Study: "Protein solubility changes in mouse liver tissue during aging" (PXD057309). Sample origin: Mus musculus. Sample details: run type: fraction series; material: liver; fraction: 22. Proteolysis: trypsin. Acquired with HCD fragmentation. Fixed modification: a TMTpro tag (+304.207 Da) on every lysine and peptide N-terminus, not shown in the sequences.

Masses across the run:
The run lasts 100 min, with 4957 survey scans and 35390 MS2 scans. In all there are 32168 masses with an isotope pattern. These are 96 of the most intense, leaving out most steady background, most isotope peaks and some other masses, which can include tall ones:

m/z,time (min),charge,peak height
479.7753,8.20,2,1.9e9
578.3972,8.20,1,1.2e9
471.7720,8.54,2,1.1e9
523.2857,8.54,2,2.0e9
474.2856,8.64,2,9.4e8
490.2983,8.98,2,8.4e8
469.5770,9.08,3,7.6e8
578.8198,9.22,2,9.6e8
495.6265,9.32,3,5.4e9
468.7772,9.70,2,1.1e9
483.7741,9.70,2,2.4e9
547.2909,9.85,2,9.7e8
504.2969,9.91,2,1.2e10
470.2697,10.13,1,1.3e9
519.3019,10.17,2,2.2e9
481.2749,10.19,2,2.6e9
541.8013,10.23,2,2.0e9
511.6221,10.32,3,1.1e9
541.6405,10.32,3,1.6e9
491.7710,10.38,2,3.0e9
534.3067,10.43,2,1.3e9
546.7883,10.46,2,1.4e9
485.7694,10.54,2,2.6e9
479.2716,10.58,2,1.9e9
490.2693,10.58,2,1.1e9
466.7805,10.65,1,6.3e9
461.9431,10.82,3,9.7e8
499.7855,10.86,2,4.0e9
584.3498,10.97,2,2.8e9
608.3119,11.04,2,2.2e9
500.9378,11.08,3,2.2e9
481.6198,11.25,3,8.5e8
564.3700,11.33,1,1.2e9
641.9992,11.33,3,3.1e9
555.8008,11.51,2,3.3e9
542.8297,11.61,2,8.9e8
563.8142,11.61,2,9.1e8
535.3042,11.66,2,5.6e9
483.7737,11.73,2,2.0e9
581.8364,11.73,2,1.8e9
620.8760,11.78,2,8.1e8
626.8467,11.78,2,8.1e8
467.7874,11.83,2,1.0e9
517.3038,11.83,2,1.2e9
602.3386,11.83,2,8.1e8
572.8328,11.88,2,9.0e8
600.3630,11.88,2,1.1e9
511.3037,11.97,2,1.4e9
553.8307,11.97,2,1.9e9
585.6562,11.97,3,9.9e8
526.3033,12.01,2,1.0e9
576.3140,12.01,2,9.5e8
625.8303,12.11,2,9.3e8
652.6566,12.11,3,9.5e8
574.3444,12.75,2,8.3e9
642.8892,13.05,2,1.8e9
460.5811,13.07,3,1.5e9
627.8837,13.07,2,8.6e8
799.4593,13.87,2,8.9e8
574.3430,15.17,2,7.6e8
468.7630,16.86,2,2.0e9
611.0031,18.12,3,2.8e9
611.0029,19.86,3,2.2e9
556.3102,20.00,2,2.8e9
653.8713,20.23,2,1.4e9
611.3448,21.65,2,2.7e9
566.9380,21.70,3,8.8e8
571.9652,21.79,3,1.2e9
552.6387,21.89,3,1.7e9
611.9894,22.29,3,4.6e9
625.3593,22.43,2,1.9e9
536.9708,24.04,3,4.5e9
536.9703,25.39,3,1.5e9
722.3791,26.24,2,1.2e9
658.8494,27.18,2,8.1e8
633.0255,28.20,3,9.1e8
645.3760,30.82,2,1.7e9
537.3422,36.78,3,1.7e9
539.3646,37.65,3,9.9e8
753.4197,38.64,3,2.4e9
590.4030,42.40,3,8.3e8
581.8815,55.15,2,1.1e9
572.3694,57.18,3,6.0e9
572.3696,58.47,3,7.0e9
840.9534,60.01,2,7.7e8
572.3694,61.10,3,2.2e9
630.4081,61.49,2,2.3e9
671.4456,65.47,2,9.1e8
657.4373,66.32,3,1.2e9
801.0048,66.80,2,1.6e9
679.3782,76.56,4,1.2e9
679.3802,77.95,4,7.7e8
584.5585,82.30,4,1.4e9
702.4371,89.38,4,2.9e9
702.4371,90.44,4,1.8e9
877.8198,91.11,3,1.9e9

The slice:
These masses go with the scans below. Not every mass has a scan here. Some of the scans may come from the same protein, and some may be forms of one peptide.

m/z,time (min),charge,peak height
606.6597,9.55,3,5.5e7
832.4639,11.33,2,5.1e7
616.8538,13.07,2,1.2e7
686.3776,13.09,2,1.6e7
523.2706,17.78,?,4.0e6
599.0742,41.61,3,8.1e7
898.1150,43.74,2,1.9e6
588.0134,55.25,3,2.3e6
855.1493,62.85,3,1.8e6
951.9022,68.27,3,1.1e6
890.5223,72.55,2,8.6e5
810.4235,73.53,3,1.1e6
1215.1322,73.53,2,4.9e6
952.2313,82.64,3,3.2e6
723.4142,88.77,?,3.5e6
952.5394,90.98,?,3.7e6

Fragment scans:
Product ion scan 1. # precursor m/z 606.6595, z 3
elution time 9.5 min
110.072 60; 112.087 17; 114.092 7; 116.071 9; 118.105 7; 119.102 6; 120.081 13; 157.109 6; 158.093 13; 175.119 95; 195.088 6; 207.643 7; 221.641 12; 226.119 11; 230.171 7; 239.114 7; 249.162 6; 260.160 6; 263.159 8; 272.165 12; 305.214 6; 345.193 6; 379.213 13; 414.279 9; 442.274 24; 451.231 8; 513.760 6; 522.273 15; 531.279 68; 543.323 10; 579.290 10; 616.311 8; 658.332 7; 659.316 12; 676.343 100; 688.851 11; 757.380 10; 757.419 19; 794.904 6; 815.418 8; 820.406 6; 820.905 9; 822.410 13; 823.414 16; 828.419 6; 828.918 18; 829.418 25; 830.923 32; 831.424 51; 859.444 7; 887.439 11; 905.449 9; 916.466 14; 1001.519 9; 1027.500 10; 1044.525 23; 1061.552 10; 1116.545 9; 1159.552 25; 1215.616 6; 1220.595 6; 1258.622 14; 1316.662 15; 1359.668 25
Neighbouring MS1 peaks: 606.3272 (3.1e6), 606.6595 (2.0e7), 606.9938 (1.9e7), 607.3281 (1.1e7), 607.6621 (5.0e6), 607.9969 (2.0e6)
Possible sequences: {"HTVDQTRPGAFER": "secure, 99%"}
Protein: Prolow-density lipoprotein receptor-related protein 1 (Lrp1, Q91ZX7)
What each peak is: H immonium at 110.072; R-NH3 immonium at 112.087; F immonium at 120.081; y(1)-H2O at 157.109; y(1)-NH3 at 158.093; y(1) at 175.119; b(1)++ at 221.641; y(3)++ at 226.119; b(2)-H2O++ at 263.159; b(2)++ at 272.165; intact tag at 305.214; b(4)++ at 379.213; a(1) at 414.279; b(1) at 442.274; y(3) at 451.231; y(4) at 522.273; y(9)++ at 531.279; b(2) at 543.323; y(5) at 579.290; y(6)-H2O at 658.332; y(6)-NH3 at 659.316; y(6) at 676.343; y(12)++ at 688.851; b(4) at 757.419; y(7)-NH3 at 815.418; y(8)-NH3 at 916.466; y(9)-NH3 at 1044.525; y(9) at 1061.552; y(10)-NH3 at 1159.552; y(11)-NH3 at 1258.622; y(12)-NH3 at 1359.668

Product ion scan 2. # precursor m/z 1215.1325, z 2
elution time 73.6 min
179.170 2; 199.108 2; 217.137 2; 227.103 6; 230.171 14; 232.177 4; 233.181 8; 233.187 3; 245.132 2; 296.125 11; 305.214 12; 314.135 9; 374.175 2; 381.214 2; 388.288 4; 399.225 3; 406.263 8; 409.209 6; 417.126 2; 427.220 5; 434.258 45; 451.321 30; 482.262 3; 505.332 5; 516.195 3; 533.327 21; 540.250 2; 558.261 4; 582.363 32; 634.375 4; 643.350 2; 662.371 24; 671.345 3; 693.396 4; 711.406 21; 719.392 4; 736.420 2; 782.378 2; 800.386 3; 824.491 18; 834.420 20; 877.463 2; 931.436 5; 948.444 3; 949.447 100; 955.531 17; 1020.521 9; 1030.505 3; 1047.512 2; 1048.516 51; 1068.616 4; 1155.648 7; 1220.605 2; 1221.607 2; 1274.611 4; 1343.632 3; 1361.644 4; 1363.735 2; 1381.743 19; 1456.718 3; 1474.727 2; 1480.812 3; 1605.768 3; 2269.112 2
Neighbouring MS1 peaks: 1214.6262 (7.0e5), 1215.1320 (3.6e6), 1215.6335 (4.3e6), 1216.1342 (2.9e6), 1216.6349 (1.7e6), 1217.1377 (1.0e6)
Possible sequences: {"EVEGDDVPESIMLEMK": "secure, 99%"}
Protein: Heterogeneous nuclear ribonucleoprotein U-like protein 2 (Hnrnpul2, Q00PI9)
What each peak is: PE-CO internal at 199.108; IM-CO internal at 217.137; PE internal at 227.103; IM internal at 245.132; PES-H2O internal at 296.125; intact tag at 305.214; PES internal at 314.135; MLE internal at 374.175; a(1) at 406.263; EGDD internal at 417.126; PESI internal at 427.220; b(1) at 434.258; y(1) at 451.321; a(2) at 505.332; b(2) at 533.327; PESIM internal at 558.261; y(2) at 582.363; a(3) at 634.375; b(3) at 662.371; PESIML internal at 671.345; y(3)-H2O at 693.396; y(3) at 711.406; b(4) at 719.392; y(4) at 824.491; b(5) at 834.420; b(6)-H2O at 931.436; b(6) at 949.447; y(5) at 955.531; a(7) at 1020.521; b(7)-H2O at 1030.505; b(7) at 1048.516; y(6) at 1068.616; y(7) at 1155.648; b(9) at 1274.611; b(10)-H2O at 1343.632; b(10) at 1361.644; y(9)-H2O at 1363.735; y(9) at 1381.743; b(11)-H2O at 1456.718; b(11) at 1474.727; y(10) at 1480.812; b(12) at 1605.768

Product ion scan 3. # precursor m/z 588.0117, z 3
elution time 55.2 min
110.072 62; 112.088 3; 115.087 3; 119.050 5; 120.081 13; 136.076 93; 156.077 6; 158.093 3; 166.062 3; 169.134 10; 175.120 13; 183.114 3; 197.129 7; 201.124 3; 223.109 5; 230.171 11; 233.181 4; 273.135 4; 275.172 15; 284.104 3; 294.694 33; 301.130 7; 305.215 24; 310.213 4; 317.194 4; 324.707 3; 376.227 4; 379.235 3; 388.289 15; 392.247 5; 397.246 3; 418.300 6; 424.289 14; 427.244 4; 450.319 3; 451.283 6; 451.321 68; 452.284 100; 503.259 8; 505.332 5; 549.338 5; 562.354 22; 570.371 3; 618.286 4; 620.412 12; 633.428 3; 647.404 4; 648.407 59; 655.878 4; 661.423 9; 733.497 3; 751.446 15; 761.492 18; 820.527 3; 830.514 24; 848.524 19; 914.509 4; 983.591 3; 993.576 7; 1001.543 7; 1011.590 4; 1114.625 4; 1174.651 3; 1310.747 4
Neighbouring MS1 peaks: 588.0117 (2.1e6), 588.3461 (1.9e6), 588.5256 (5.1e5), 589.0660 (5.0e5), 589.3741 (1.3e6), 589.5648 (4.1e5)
Possible sequences: {"FPVLSYYHK": "secure, 99%"}
Protein: Myotubularin-related protein 9 (Mtmr9, Q9Z2D0)
What each peak is: H immonium at 110.072; F immonium at 120.081; Y immonium at 136.076; PV-CO internal at 169.134; LS-H2O internal at 183.114; PV internal at 197.129; LS internal at 201.124; YH-CO internal at 273.135; y(2)++ at 294.694; YH internal at 301.130; intact tag at 305.215; PVL internal at 310.213; y(3)++ at 376.227; PVLS internal at 397.246; a(1) at 424.289; y(1) at 451.321; b(1) at 452.284; b(2) at 549.338; y(2)-H2O at 570.371; a(3) at 620.412; b(3) at 648.407; y(8)++ at 655.878; a(4) at 733.497; y(3) at 751.446; b(4) at 761.492; a(5) at 820.527; b(5)-H2O at 830.514; b(5) at 848.524; y(4) at 914.509; a(6) at 983.591; b(6)-H2O at 993.576; y(5) at 1001.543; b(6) at 1011.590; y(6) at 1114.625; b(7) at 1174.651; y(8) at 1310.747

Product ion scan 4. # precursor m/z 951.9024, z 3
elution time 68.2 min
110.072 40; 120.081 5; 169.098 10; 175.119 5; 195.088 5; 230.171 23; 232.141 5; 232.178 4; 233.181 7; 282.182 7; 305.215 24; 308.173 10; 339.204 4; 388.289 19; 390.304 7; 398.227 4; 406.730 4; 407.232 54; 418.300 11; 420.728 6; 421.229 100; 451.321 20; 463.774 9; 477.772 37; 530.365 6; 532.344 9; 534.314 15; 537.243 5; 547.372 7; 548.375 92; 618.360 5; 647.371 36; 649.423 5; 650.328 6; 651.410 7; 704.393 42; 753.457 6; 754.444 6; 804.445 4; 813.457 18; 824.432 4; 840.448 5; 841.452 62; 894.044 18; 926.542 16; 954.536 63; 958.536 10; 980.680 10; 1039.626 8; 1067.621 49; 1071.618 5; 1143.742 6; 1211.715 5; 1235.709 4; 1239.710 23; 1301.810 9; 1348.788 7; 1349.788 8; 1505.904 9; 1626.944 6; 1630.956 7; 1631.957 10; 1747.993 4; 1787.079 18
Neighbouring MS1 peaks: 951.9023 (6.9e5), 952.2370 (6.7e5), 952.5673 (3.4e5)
Possible sequences: {"LNDGHLIPALGFGTYKPK": "secure, 99%"}
Protein: Aldo-keto reductase family 1 member C13 (Akr1c13, Q8VC28)
What each peak is: H immonium at 110.072; F immonium at 120.081; PA internal at 169.098; GH internal at 195.088; IPA internal at 282.182; intact tag at 305.215; GHL internal at 308.173; PALG internal at 339.204; a(1) at 390.304; b(1) at 418.300; b(5)++ at 421.229; y(1) at 451.321; b(6)++ at 477.772; y(2)-H2O at 530.365; b(2) at 532.344; b(7)++ at 534.314; y(2) at 548.375; b(9)++ at 618.360; b(3) at 647.371; y(6)++ at 651.410; b(4) at 704.393; y(8)++ at 753.457; GTYK internal at 754.444; a(5) at 813.457; b(5)-NH3 at 824.432; b(5) at 841.452; y(11)++ at 894.044; a(6) at 926.542; b(6) at 954.536; y(3) at 980.680; a(7) at 1039.626; b(7) at 1067.621; y(4) at 1143.742; b(9) at 1235.709; y(6) at 1301.810; b(10) at 1348.788; b(10) iso1 at 1349.788; y(8) at 1505.904; y(11) at 1787.079

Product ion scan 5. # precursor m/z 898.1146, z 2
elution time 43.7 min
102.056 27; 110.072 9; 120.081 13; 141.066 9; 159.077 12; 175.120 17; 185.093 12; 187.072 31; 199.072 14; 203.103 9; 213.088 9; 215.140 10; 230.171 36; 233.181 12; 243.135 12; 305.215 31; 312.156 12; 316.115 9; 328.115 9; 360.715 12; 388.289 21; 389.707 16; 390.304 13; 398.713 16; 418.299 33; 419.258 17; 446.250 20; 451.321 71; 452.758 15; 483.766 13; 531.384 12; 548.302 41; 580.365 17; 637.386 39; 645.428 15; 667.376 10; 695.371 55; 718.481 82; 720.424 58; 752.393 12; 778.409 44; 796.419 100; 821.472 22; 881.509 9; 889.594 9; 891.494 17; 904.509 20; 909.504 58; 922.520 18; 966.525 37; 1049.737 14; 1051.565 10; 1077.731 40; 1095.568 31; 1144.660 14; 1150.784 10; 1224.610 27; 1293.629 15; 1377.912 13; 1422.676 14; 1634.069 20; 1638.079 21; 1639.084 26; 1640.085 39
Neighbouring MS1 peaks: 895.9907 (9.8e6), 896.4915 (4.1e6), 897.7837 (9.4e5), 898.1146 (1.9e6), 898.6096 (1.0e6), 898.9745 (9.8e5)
Possible sequences: {"ILNKPGLK": "favoured, 70%", "LLNKPGLK": "outside chance, 20%"}
The sequence fits with Ile and with Leu.
Protein: Aldo-keto reductase family 1 member C13 (Akr1c13, Q8VC28) (or a close relative)
What each peak is (best match): intact tag at 305.215; a(1) at 390.304; b(1) at 418.299; y(1) at 451.321; b(2) at 531.384; b(3) at 645.428; y(4) at 718.481; prec-NH3++ at 889.594; a(4) at 1049.737; b(4) at 1077.731; y(5) at 1150.784; y(7) at 1377.912

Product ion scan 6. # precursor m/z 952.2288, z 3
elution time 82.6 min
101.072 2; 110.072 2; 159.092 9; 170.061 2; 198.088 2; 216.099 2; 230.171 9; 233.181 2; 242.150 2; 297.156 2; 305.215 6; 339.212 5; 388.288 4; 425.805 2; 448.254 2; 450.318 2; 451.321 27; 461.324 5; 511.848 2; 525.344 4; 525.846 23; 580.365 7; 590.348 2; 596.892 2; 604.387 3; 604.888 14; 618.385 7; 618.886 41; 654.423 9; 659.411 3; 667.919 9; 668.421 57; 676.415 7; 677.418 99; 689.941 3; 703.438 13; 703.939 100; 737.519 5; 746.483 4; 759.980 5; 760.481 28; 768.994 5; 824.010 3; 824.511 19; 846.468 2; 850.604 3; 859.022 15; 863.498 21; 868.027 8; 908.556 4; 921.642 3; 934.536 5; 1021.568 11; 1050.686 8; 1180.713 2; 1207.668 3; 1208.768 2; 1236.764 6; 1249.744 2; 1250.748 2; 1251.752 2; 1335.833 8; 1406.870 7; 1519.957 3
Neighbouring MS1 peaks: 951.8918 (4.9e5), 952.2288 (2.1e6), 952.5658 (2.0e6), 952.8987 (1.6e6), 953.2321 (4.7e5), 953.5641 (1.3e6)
Possible sequences: {"KLAEWVAIQSVSAWPEK": "secure, 99%"}
Protein: Cytosolic non-specific dipeptidase (Cndp2, Q9D1A2)
What each peak is: Q immonium at 101.072; W immonium at 159.092; QS-H2O internal at 198.088; QS internal at 216.099; IQ internal at 242.150; intact tag at 305.215; y(3)++ at 339.212; b(2)++ at 425.805; y(1) at 451.321; b(3)++ at 461.324; b(4)++ at 525.846; y(2) at 580.365; b(5)++ at 618.886; y(3)-H2O at 659.411; b(6)++ at 668.421; y(3) at 677.418; b(7)++ at 703.939; b(1) at 737.519; b(8)++ at 760.481; b(9)++ at 824.511; y(4)-NH3 at 846.468; b(2) at 850.604; b(10)-H2O++ at 859.022; y(4) at 863.498; b(10)++ at 868.027; b(11)-H2O++ at 908.556; b(3) at 921.642; y(5) at 934.536; y(6) at 1021.568; b(4) at 1050.686; y(8) at 1207.668; a(5) at 1208.768; b(5) at 1236.764; b(6) at 1335.833; b(7) at 1406.870; b(8) at 1519.957

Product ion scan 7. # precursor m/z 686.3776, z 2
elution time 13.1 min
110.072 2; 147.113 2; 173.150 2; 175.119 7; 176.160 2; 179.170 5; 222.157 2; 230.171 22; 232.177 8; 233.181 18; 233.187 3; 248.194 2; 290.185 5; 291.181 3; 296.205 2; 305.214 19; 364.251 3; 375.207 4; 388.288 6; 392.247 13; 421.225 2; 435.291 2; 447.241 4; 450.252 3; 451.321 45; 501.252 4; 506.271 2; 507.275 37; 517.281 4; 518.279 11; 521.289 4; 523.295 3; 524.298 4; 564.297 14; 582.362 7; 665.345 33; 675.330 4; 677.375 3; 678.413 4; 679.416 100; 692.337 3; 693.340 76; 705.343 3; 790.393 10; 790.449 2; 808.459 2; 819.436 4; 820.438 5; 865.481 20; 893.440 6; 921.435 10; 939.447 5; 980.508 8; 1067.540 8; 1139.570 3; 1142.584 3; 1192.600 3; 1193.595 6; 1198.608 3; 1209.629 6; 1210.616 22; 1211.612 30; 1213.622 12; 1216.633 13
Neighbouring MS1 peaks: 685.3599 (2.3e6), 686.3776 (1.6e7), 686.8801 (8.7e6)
Possible sequences: {"SDGEPMK": "secure, 99%"}
Protein: BOS complex subunit NOMO1 (Nomo1, Q6GQT9)
What each peak is: intact tag at 305.214; a(1) at 364.251; b(1) at 392.247; y(1) at 451.321; b(2) at 507.275; b(3) at 564.297; y(2) at 582.362; a(4) at 665.345; b(4)-H2O at 675.330; prec-H2O++ at 677.375; y(3) at 679.416; b(4) at 693.340; b(5) at 790.393; y(4)-H2O at 790.449; y(4) at 808.459; y(5) at 865.481; a(6) at 893.440; b(6) at 921.435; y(6) at 980.508

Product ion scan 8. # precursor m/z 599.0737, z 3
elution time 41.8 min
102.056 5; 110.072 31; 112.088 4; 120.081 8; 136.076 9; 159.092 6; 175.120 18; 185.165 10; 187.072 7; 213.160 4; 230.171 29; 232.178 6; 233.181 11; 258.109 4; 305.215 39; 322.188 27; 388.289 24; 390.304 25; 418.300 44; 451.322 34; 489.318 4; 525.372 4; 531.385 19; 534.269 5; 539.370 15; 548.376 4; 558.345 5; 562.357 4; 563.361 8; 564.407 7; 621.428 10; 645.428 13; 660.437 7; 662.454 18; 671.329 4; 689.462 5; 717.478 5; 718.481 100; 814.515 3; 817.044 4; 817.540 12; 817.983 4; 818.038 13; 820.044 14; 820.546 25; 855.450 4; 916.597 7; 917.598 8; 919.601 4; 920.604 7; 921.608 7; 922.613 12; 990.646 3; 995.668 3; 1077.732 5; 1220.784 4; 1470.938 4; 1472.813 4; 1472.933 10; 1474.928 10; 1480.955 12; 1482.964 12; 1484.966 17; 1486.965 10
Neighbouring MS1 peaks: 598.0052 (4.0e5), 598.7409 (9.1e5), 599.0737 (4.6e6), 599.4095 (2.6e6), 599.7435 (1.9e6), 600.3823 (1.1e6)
Possible sequences: {"ILNKPGLK": "favoured, 75%", "LLNKPGLK": "outside chance, 25%"}
The sequence fits with Ile and with Leu.
Protein: Aldo-keto reductase family 1 member C13 (Akr1c13, Q8VC28) (or a close relative)
What each peak is (best match): intact tag at 305.215; a(1) at 390.304; b(1) at 418.300; y(1) at 451.322; b(2) at 531.385; b(4)++ at 539.370; y(2) at 564.407; y(3) at 621.428; b(3) at 645.428; LNK internal at 660.437; y(7)++ at 689.462; y(4) at 718.481; b(4) at 1077.732

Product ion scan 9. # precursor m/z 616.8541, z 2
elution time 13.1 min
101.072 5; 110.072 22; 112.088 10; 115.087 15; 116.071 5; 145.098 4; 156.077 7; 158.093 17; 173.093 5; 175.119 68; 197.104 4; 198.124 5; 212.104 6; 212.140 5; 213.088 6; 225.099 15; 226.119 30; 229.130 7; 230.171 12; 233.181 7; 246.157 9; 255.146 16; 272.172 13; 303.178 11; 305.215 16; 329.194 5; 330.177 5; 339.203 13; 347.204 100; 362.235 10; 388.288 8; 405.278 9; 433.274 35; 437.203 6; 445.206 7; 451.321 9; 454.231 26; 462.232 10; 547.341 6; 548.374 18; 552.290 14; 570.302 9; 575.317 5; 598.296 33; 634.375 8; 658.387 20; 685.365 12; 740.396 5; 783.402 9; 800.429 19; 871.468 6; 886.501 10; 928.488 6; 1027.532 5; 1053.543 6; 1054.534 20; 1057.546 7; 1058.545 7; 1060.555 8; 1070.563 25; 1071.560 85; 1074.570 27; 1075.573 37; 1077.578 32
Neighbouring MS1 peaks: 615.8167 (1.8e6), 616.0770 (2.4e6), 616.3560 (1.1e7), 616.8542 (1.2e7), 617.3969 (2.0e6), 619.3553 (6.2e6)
Possible sequences: {"GAPQLDTAR": "secure, 99%"}
Protein: Fibulin-2 (Fbln2, P37889)
What each peak is: Q immonium at 101.072; R-NH3 immonium at 112.088; y(1)-NH3 at 158.093; y(1) at 175.119; y(2)-NH3 at 229.130; y(2) at 246.157; intact tag at 305.215; y(3)-H2O at 329.194; y(3)-NH3 at 330.177; PQL internal at 339.203; y(3) at 347.204; b(1) at 362.235; a(2) at 405.278; b(2) at 433.274; y(4)-NH3 at 445.206; PQLD internal at 454.231; y(4) at 462.232; y(5) at 575.317; b(4) at 658.387; y(6)-H2O at 685.365; y(7)-NH3 at 783.402; y(7) at 800.429; y(8) at 871.468; b(6) at 886.501

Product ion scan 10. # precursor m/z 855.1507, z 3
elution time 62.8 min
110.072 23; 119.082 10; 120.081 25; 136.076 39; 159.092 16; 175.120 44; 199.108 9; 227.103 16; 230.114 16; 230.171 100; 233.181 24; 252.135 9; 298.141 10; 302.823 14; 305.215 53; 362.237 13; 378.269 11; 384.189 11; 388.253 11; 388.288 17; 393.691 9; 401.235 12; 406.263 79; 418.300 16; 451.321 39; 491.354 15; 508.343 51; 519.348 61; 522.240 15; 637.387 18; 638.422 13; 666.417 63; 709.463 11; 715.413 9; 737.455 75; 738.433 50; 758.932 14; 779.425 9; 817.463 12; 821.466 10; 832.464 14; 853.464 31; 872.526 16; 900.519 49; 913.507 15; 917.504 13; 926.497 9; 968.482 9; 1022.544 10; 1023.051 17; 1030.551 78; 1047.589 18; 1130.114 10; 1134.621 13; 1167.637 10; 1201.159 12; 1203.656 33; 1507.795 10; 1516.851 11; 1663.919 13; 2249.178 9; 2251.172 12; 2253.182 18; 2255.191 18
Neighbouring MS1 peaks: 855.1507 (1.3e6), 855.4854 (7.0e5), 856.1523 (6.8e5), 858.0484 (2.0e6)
Possible sequences: {"TIFAYFSGSKDTEGK": "secure, 99%"}
Protein: Thioredoxin domain-containing protein 17 (Txndc17, Q9CQM5)
What each peak is: F immonium at 120.081; Y immonium at 136.076; intact tag at 305.215; a(1) at 378.269; b(1) at 406.263; y(1) at 451.321; a(2) at 491.354; y(2) at 508.343; b(2) at 519.348; y(3) at 637.387; a(3) at 638.422; b(3) at 666.417; a(4) at 709.463; y(8)++ at 715.413; b(4) at 737.455; y(4) at 738.433; y(9)++ at 758.932; y(10)++ at 832.464; y(5) at 853.464; a(5) at 872.526; b(5) at 900.519; b(11)++ at 913.507; y(13)++ at 1023.051; b(6) at 1047.589; b(7) at 1134.621; y(9) at 1516.851; y(10) at 1663.919

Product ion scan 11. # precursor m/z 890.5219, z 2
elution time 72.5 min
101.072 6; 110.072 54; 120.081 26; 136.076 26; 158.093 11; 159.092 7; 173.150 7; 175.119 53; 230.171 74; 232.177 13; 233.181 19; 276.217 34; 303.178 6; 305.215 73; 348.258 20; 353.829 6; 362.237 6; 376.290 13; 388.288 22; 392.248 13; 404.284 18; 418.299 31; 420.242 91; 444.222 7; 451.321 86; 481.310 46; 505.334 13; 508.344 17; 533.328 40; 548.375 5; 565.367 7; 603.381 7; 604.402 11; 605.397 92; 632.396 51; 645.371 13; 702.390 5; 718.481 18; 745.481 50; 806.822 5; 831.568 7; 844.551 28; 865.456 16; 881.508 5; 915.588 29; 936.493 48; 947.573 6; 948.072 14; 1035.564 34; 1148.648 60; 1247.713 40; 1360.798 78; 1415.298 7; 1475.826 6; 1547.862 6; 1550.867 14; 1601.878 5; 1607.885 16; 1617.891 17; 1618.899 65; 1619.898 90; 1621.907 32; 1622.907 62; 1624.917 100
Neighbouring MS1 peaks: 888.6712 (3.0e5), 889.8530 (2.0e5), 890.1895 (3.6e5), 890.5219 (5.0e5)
Possible sequences: {"DIVLVAYGALGTQR": "secure, 99%"}
Protein: Aldo-keto reductase family 1 member C13 (Akr1c13, Q8VC28) (or a close relative)
What each peak is: Q immonium at 101.072; Y immonium at 136.076; y(1)-NH3 at 158.093; y(1) at 175.119; y(2) at 303.178; intact tag at 305.215; a(1) at 392.248; b(1) at 420.242; y(4)-NH3 at 444.222; a(2) at 505.334; b(2) at 533.328; a(3) at 604.402; b(3) at 632.396; y(6) at 645.371; y(7) at 702.390; b(4) at 745.481; b(5) at 844.551; y(8) at 865.456; prec-H2O++ at 881.508; b(6) at 915.588; y(9) at 936.493; y(10) at 1035.564; y(11) at 1148.648; y(12) at 1247.713; y(13) at 1360.798

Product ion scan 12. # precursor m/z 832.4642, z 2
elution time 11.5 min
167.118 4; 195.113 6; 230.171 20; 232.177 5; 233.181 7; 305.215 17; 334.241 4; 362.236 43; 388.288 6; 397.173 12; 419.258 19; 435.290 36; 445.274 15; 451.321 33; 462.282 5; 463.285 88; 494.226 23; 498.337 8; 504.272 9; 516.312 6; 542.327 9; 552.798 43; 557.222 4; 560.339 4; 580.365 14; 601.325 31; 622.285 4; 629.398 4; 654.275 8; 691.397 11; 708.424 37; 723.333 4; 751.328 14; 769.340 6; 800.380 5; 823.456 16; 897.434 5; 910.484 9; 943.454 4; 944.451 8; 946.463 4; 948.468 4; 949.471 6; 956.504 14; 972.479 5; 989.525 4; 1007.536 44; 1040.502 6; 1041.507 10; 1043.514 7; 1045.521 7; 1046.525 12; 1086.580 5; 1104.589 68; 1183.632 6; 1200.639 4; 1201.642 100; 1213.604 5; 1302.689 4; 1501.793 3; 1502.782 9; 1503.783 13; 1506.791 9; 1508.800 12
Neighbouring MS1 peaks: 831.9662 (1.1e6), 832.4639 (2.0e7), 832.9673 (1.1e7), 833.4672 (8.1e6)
Possible sequences: {"GTPPPSDQEK": "secure, 99%"}
Protein: Serine beta-lactamase-like protein LACTB, mitochondrial (Lactb, Q9EP89)
What each peak is: PP-CO internal at 167.118; PP internal at 195.113; intact tag at 305.215; a(1) at 334.241; b(1) at 362.236; PPSD internal at 397.173; a(2) at 435.290; b(2)-H2O at 445.274; y(1) at 451.321; b(2) at 463.285; PPPSD internal at 494.226; y(6)++ at 504.272; b(3)-H2O at 542.327; y(7)++ at 552.798; PSDQE internal at 557.222; b(3) at 560.339; y(2) at 580.365; y(8)++ at 601.325; PPPSDQ internal at 622.285; PPSDQE internal at 654.275; y(3)-NH3 at 691.397; y(3) at 708.424; y(4) at 823.456; y(5) at 910.484; b(7) at 956.504; y(6)-H2O at 989.525; y(6) at 1007.536; y(7)-H2O at 1086.580; y(7) at 1104.589; y(8)-H2O at 1183.632; y(8) at 1201.642; b(9) at 1213.604; y(9) at 1302.689

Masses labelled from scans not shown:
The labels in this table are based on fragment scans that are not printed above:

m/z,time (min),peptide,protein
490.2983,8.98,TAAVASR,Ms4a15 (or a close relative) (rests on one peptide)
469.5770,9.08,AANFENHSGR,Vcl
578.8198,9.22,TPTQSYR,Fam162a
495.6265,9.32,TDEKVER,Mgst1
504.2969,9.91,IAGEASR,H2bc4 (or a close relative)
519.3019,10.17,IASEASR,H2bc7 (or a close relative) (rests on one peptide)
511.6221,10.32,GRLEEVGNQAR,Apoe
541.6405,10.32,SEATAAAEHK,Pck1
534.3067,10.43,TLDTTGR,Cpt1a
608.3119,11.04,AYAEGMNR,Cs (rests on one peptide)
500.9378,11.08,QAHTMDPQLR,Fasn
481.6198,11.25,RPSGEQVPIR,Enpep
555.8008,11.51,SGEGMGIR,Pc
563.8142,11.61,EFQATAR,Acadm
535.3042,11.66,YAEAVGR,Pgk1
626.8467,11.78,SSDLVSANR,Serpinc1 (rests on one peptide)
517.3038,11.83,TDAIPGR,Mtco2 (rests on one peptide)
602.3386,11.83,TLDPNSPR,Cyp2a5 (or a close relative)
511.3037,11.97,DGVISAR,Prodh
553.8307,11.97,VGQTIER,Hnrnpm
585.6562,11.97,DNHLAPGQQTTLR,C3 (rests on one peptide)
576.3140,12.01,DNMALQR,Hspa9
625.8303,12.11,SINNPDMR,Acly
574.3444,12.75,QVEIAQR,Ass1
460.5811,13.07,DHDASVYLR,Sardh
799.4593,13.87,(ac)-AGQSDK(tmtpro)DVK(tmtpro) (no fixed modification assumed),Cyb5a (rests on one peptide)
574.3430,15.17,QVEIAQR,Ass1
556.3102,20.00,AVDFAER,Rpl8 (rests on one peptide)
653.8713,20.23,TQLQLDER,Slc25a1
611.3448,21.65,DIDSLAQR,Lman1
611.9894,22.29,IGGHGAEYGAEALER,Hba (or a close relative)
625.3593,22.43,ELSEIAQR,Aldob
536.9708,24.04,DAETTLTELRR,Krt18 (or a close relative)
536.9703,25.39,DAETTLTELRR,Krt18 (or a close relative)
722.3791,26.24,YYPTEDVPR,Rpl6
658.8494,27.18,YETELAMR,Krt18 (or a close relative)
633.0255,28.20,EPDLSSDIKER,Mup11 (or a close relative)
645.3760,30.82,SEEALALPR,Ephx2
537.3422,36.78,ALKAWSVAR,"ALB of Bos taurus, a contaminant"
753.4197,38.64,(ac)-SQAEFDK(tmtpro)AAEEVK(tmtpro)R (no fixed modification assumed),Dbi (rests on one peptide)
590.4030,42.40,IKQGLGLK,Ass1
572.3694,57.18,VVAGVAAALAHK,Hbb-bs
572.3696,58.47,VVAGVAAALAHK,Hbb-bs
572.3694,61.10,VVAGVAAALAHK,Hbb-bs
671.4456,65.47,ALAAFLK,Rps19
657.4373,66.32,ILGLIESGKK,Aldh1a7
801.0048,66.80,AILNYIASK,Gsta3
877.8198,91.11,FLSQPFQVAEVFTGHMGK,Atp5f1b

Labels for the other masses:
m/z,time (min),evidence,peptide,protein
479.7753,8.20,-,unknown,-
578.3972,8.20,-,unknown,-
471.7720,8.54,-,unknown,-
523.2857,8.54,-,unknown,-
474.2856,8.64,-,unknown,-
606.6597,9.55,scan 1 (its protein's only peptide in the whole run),HTVDQTRPGAFER,Lrp1 (rests on one peptide)
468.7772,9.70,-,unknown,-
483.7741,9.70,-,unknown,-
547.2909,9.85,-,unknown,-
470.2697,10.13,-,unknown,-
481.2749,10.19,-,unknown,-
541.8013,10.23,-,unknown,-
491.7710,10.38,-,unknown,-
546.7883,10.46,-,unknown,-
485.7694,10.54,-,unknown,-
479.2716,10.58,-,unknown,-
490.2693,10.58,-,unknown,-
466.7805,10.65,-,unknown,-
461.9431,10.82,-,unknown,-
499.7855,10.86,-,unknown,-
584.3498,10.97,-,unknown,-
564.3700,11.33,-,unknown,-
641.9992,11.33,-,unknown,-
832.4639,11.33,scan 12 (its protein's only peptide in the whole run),GTPPPSDQEK,Lactb (rests on one peptide)
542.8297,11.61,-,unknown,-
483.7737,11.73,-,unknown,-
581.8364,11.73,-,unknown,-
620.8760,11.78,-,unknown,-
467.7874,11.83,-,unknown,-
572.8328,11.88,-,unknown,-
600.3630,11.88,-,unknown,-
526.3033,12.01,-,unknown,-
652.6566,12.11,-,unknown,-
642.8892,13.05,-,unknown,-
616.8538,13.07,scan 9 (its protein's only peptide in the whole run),GAPQLDTAR,Fbln2 (rests on one peptide)
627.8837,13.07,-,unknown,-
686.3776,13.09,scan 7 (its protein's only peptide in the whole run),SDGEPMK,Nomo1 (rests on one peptide)
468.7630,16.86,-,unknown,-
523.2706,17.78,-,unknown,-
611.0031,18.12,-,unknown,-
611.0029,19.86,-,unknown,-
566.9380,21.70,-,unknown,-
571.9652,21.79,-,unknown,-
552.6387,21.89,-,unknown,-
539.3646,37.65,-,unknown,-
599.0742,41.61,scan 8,ILNKPGLK (I or L uncertain),Akr1c13 (or a close relative)
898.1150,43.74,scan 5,ILNKPGLK (I or L uncertain),Akr1c13 (or a close relative)
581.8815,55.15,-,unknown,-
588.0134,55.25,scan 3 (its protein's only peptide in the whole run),FPVLSYYHK,Mtmr9 (rests on one peptide)
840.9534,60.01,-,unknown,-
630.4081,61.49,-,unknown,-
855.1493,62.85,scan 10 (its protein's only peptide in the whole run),TIFAYFSGSKDTEGK,Txndc17 (rests on one peptide)
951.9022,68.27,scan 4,LNDGHLIPALGFGTYKPK,Akr1c13
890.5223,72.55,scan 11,DIVLVAYGALGTQR,Akr1c13 (or a close relative)
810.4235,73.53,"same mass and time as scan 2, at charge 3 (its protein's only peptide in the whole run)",EVEGDDVPESIMLEMK,Hnrnpul2 (rests on one peptide)
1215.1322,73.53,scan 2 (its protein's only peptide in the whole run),EVEGDDVPESIMLEMK,Hnrnpul2 (rests on one peptide)
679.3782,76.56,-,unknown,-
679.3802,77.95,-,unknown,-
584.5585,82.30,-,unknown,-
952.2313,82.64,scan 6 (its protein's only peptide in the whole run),KLAEWVAIQSVSAWPEK,Cndp2 (rests on one peptide)
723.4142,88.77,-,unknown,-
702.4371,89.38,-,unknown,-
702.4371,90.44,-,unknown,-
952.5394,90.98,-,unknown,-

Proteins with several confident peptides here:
- Scans 4, 5, 8 and 11: 3 peptides of Aldo-keto reductase family 1 member C13 (Akr1c13, Q8VC28). These scans cover residues 10-27, 176-183 and 210-223 of its 323 residues. 2 of the peptides could also come from a close relative.